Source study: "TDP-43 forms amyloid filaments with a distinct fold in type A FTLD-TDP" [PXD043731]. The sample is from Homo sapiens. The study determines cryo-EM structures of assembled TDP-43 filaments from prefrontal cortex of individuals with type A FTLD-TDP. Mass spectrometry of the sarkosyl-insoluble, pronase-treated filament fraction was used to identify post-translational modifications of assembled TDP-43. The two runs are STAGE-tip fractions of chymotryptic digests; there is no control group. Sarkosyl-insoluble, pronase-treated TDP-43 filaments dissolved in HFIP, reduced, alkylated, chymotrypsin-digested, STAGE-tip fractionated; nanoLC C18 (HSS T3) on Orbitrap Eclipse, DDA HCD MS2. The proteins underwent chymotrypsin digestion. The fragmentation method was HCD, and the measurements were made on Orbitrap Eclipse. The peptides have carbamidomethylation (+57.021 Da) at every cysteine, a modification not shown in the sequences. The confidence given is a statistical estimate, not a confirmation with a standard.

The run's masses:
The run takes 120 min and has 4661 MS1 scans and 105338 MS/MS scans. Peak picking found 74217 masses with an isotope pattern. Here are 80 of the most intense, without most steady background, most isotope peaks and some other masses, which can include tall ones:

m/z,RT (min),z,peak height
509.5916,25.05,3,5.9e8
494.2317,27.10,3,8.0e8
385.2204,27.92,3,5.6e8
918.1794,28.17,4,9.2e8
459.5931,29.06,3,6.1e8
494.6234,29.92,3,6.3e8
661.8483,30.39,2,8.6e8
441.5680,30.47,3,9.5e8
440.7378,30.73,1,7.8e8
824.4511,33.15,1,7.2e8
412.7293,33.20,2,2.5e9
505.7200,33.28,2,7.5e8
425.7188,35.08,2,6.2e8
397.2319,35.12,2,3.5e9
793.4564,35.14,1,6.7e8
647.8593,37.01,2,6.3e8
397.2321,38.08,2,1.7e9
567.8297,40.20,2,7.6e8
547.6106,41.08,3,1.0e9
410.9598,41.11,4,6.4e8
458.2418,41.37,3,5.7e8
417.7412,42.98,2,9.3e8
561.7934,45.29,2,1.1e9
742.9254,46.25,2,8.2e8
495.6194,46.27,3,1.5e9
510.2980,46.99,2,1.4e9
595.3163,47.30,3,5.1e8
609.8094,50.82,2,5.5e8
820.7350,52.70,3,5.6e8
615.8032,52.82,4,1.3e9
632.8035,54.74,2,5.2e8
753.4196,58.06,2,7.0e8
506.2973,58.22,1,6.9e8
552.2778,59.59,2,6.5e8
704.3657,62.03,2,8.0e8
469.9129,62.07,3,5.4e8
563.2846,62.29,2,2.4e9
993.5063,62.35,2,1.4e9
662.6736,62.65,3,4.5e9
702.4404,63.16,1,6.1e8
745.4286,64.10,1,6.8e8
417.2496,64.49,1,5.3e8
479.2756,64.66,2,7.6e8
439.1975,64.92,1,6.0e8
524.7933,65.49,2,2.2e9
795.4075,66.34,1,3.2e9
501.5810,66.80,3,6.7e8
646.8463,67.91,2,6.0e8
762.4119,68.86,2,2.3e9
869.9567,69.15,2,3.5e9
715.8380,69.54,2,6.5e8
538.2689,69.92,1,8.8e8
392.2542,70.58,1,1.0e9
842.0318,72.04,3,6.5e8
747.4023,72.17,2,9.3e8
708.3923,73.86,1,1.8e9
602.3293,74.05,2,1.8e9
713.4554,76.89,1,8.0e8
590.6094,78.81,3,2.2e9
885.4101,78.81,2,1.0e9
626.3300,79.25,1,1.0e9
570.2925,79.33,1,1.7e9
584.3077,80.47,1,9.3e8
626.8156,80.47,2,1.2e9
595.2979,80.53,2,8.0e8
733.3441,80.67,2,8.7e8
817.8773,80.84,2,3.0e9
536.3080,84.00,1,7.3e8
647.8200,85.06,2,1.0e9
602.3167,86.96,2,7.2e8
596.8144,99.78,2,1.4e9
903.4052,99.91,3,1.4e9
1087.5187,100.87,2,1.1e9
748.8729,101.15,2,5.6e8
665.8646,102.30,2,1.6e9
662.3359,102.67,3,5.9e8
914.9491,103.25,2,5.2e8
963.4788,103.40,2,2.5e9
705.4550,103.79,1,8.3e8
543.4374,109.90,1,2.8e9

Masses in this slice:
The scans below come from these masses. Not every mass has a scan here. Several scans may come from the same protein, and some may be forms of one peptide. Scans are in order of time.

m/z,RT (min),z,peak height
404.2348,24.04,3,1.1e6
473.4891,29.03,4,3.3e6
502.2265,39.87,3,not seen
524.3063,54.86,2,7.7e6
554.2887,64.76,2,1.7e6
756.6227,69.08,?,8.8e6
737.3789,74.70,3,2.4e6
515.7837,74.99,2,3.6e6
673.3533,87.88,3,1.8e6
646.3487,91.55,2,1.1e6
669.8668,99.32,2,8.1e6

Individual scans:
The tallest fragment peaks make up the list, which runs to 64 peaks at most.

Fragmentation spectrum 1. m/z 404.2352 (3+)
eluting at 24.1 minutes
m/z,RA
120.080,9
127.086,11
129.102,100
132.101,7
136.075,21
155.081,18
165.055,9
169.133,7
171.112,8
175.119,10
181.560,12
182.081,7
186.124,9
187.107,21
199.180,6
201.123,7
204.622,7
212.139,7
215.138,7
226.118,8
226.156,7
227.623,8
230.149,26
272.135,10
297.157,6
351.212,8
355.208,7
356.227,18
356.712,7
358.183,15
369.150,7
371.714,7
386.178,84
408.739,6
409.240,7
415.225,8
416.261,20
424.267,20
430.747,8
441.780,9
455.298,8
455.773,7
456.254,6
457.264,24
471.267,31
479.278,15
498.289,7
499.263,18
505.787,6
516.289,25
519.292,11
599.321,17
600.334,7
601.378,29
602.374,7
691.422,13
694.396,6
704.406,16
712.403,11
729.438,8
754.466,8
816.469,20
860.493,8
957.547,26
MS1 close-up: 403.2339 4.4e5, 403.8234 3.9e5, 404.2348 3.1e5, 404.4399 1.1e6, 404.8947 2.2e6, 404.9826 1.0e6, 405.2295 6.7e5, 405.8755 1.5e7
Best match: VGPPGVGKTSVGR - high
Protein: Lon protease homolog 2, peroxisomal (LONP2, Q86WA8)
Assignments:
m/z 129.102: a2
m/z 175.119: y1
m/z 226.156: a3
m/z 430.747: y9++
m/z 479.278: y10++
m/z 519.292: y5
m/z 704.406: y7
m/z 860.493: y9
m/z 957.547: y10

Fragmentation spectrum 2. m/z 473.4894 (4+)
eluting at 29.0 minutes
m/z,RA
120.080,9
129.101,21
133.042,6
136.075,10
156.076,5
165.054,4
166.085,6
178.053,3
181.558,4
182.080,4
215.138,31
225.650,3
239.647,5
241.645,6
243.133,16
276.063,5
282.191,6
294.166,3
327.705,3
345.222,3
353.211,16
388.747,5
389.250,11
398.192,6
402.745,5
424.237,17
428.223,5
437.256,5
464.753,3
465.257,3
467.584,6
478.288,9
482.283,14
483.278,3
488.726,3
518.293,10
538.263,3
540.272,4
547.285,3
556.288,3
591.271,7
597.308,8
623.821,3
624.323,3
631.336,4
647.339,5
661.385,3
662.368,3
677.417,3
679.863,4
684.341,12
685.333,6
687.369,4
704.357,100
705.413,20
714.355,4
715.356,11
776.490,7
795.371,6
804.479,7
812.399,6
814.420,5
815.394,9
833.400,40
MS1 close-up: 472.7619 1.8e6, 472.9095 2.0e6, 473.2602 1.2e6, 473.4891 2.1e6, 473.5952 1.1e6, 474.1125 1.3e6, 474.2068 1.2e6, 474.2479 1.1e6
Best match: HRIALGGVCDQSDIRGH - very high
Protein: Lon protease homolog 2, peroxisomal (LONP2, Q86WA8)
Assignments:
m/z 133.042: Imm-C(cam)
m/z 156.076: y1
m/z 239.647: b4++
m/z 241.645: y4++
m/z 294.166: b2
m/z 353.211: b7++
m/z 398.192: y7-NH3++
m/z 402.745: b8++
m/z 465.257: y4-NH3
m/z 478.288: b4
m/z 482.283: y4
m/z 540.272: b10++
m/z 597.308: y5
m/z 677.417: a7
m/z 684.341: y6
m/z 705.413: b7
m/z 776.490: a8
m/z 795.371: y7-NH3
m/z 804.479: b8
m/z 812.399: y7

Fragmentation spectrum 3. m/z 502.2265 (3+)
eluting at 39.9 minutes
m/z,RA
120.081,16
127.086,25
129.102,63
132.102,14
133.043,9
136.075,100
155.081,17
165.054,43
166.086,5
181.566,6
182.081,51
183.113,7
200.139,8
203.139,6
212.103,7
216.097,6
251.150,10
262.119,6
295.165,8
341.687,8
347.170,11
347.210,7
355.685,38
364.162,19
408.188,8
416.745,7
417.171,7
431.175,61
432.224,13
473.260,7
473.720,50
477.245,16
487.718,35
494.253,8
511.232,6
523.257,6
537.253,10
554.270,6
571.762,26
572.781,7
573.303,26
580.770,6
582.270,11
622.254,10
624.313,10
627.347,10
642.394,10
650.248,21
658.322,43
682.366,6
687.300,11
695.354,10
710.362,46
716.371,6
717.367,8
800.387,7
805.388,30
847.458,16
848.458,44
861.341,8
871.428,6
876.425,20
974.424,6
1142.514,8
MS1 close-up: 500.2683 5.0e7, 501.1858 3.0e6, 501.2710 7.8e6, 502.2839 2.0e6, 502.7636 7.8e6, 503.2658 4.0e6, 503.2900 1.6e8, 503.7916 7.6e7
Best match: SQCHHPNIVSYY - very high
Protein: Serine/threonine-protein kinase OSR1 (OXSR1, O95747)
Assignments:
m/z 133.043: Imm-C(cam)
m/z 136.075: Imm-Y
m/z 182.081: y1
m/z 216.097: b2
m/z 431.175: b7++
m/z 487.718: b8++
m/z 537.253: b9++
m/z 571.762: b10-H2O++
m/z 580.770: b10++
m/z 622.254: a5
m/z 650.248: b5
m/z 861.341: b7
m/z 974.424: b8
m/z 1142.514: b10-H2O

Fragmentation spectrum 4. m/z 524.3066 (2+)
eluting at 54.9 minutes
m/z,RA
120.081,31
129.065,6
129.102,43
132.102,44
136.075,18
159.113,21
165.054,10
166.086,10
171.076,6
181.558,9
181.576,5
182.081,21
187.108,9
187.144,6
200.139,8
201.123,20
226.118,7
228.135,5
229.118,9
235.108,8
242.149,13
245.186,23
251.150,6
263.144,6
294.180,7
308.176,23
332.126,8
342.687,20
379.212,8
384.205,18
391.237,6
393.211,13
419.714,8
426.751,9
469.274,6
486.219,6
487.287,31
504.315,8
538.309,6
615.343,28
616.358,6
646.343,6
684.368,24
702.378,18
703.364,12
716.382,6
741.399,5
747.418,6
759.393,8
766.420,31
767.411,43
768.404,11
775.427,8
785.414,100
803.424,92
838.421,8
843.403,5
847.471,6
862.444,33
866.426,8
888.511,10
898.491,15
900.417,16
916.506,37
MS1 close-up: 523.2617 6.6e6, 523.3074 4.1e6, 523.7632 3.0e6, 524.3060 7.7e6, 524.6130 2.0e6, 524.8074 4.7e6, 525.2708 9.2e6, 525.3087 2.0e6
Best match: KGTSLQSTIL - very high
Protein: Lon protease homolog 2, peroxisomal (LONP2, Q86WA8)
Assignments:
m/z 132.102: y1
m/z 201.123: internal SL
m/z 242.149: internal LQ
m/z 245.186: y2
m/z 308.176: b6++
m/z 342.687: b7-H2O++
m/z 393.211: b8-H2O++
m/z 469.274: b5-H2O
m/z 487.287: b5
m/z 615.343: b6
m/z 684.368: b7-H2O
m/z 702.378: b7
m/z 775.427: a8
m/z 785.414: b8-H2O
m/z 803.424: b8
m/z 888.511: a9
m/z 898.491: b9-H2O
m/z 916.506: b9

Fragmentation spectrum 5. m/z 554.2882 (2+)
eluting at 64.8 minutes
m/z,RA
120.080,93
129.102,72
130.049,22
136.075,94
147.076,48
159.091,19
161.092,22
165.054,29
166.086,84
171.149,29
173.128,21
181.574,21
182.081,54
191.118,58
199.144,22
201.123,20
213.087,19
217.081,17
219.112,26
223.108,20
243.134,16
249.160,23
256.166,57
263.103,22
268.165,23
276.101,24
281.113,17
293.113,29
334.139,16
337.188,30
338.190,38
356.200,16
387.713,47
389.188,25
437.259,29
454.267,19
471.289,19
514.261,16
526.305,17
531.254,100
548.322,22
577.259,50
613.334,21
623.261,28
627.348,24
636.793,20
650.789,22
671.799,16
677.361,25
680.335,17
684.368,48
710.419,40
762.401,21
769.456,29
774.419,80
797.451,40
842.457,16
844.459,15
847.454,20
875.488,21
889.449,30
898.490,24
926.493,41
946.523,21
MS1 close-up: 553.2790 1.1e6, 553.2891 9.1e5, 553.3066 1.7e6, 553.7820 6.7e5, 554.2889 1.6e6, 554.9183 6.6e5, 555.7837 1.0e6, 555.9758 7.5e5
Best match: LREDAVLEY - high
Assignments:
m/z 136.075: Imm-Y
m/z 182.081: y1
m/z 293.113: y2-H2O
m/z 514.261: b4
m/z 684.368: b6
m/z 769.456: a7
m/z 797.451: b7
m/z 926.493: b8

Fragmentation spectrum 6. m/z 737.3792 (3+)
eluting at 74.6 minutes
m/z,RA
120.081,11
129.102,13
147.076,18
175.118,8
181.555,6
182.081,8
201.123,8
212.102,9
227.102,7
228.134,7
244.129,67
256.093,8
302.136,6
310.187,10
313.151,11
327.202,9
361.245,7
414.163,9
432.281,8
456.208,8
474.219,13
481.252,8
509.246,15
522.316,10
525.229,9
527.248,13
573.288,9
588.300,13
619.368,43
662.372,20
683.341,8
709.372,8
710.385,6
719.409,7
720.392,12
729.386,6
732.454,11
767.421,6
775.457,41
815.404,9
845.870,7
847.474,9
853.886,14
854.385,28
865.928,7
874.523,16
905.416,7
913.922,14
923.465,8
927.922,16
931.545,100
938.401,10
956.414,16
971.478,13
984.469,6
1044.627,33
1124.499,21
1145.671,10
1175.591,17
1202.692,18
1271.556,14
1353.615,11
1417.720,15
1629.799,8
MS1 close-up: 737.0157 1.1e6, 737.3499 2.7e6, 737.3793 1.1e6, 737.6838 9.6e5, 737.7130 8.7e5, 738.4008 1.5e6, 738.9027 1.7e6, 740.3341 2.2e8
Best match: GVIPNTPDPASDAQDLPPLHR - high
Protein: Lon protease homolog 2, peroxisomal (LONP2, Q86WA8)
Assignments:
m/z 129.102: a2
m/z 175.118: y1
m/z 310.187: y5++
m/z 522.316: y4
m/z 619.368: y5
m/z 732.454: y6
m/z 847.474: y7
m/z 913.922: y17-NH3++

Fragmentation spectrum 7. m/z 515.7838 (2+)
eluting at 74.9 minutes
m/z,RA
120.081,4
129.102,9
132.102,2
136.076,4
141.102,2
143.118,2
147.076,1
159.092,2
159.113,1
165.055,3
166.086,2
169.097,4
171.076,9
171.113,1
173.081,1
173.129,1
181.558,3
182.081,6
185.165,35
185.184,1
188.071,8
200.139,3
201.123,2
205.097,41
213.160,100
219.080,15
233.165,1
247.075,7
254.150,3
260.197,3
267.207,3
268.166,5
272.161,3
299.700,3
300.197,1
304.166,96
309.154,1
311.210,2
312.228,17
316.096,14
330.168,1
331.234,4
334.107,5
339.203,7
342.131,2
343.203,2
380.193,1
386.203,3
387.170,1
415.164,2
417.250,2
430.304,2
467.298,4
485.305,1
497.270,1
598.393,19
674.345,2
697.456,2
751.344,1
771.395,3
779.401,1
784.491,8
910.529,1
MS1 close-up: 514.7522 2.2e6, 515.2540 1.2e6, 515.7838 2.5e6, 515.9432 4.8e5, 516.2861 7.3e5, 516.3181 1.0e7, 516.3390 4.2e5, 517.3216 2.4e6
Best match: DMSVPAVAKL - very high
Protein: Lon protease homolog 2, peroxisomal (LONP2, Q86WA8)
Assignments:
m/z 132.102: y1
m/z 219.080: a2
m/z 247.075: b2
m/z 260.197: y2
m/z 299.700: y6++
m/z 316.096: b3-H2O
m/z 331.234: y3
m/z 334.107: b3
m/z 415.164: b4-H2O
m/z 430.304: y4
m/z 598.393: y6
m/z 697.456: y7
m/z 784.491: y8

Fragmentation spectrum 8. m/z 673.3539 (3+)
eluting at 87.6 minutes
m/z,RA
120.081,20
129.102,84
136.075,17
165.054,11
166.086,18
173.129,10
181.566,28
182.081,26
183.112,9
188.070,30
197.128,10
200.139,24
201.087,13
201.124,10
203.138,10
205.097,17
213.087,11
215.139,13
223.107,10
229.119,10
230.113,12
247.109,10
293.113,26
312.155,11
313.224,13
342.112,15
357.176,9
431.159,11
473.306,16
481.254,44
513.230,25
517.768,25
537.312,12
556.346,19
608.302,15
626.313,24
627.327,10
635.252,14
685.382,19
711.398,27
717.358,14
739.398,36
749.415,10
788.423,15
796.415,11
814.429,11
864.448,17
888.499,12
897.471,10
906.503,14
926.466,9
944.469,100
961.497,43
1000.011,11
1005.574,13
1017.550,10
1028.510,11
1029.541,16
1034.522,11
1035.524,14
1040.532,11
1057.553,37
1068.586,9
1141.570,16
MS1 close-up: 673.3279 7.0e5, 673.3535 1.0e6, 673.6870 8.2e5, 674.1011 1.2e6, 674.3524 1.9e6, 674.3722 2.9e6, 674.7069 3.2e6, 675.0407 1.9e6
Best match: KLASGVEGSDIPDDGKLIGF - high
Protein: Serine/threonine-protein kinase OSR1 (OXSR1, O95747)
Assignments:
m/z 120.081: Imm-F
m/z 166.086: y1
m/z 205.097: y2-H2O
m/z 223.107: y2
m/z 313.224: b3
m/z 481.254: y9++
m/z 513.230: internal PDDGK
m/z 556.346: b6
m/z 626.313: b13-H2O++
m/z 685.382: b7
m/z 749.415: y7
m/z 864.448: y8
m/z 926.466: b10-H2O
m/z 944.469: b10
m/z 961.497: y9
m/z 1040.532: b11-NH3
m/z 1057.553: b11

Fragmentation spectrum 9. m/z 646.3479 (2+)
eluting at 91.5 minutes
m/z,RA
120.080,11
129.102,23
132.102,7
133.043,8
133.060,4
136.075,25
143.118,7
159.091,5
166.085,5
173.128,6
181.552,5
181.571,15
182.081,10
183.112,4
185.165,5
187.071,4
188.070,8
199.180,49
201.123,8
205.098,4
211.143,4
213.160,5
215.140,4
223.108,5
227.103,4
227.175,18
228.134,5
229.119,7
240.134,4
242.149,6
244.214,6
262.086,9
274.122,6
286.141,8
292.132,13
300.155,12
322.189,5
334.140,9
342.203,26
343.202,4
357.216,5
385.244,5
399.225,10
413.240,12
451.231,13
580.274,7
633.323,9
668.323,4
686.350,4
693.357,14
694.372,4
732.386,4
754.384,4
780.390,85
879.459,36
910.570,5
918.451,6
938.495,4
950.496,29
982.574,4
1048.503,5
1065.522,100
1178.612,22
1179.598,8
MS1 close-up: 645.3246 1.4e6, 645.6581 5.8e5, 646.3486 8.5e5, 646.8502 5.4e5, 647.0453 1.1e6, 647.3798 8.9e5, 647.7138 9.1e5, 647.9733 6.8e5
Best match: ILDAVSLEERF - very high
Protein: Lon protease homolog 2, peroxisomal (LONP2, Q86WA8)
Assignments:
m/z 120.080: Imm-F
m/z 166.085: y1
m/z 173.128: internal SL-CO
m/z 183.112: internal SL-H2O
m/z 187.071: internal DA
m/z 199.180: a2
m/z 201.123: internal SL
m/z 227.175: b2
m/z 229.119: internal LD
m/z 286.141: internal DAV
m/z 300.155: internal LDA
m/z 322.189: y2
m/z 342.203: b3
m/z 385.244: a4
m/z 399.225: internal LDAV
m/z 413.240: b4
m/z 451.231: y3
m/z 580.274: y4
m/z 693.357: y5
m/z 780.390: y6
m/z 879.459: y7
m/z 950.496: y8
m/z 1048.503: y9-NH3
m/z 1065.522: y9
m/z 1178.612: y10

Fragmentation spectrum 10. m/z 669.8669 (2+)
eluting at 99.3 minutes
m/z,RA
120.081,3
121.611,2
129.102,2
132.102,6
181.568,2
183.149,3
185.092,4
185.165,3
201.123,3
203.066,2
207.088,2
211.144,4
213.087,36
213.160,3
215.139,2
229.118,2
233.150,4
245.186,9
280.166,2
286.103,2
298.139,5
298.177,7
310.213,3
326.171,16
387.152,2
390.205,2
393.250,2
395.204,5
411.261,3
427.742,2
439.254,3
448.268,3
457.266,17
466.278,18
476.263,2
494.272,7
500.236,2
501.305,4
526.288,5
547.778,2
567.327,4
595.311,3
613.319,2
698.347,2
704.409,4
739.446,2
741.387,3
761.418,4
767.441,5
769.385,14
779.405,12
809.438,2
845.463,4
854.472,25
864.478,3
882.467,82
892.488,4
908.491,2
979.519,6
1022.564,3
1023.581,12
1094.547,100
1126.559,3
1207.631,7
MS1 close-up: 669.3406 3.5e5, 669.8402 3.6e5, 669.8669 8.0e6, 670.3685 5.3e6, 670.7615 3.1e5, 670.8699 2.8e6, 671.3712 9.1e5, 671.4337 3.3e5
Best match: DSLPREALPDIL - very high
Protein: Lon protease homolog 2, peroxisomal (LONP2, Q86WA8)
Assignments:
m/z 132.102: y1
m/z 183.149: internal LP-CO
m/z 185.092: internal PD-CO
m/z 201.123: internal SL
m/z 203.066: b2
m/z 211.144: internal LP
m/z 213.087: internal PD
m/z 229.118: internal DI
m/z 245.186: y2
m/z 280.166: internal SLP-H2O
m/z 298.139: b3-H2O
m/z 298.177: internal SLP
m/z 326.171: internal LPD
m/z 439.254: y4-H2O
m/z 457.266: y4
m/z 547.778: b10++
m/z 567.327: internal PREAL
m/z 595.311: b11-H2O++
m/z 698.347: b6
m/z 741.387: a7
m/z 769.385: b7
m/z 854.472: a8
m/z 882.467: b8
m/z 979.519: b9
m/z 1023.581: y9
m/z 1094.547: b10
m/z 1207.631: b11
Likely interfering peptide: VLSMFPYPSGKL (2+, m/z 669.86): b2 213.160, y5 501.305, y7 761.418, y8 908.491, y10 1126.559

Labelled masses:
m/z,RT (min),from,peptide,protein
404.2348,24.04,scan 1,VGPPGVGKTSVGR,LONP2
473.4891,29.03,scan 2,HRIALGGVCDQSDIRGH,LONP2
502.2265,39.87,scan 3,SQCHHPNIVSYY,OXSR1
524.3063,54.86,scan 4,KGTSLQSTIL,LONP2
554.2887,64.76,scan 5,LREDAVLEY,-
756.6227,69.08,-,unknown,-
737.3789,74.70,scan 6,GVIPNTPDPASDAQDLPPLHR,LONP2
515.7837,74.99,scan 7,DMSVPAVAKL,LONP2
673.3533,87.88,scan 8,KLASGVEGSDIPDDGKLIGF,OXSR1
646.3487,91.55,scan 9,ILDAVSLEERF,LONP2
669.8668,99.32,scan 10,DSLPREALPDIL,LONP2

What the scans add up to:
- Scans 1, 2, 4, 6, 7, 9 and 10: 7 peptides of Lon protease homolog 2, peroxisomal (LONP2, Q86WA8). These scans cover residues 48-78, 162-171, 176-187, 201-211, 374-386 and 397-413 of its 852 residues.
- Scans 3 and 8: 2 peptides of Serine/threonine-protein kinase OSR1 (OXSR1, O95747). These scans cover residues 68-79 and 502-521 of its 527 residues.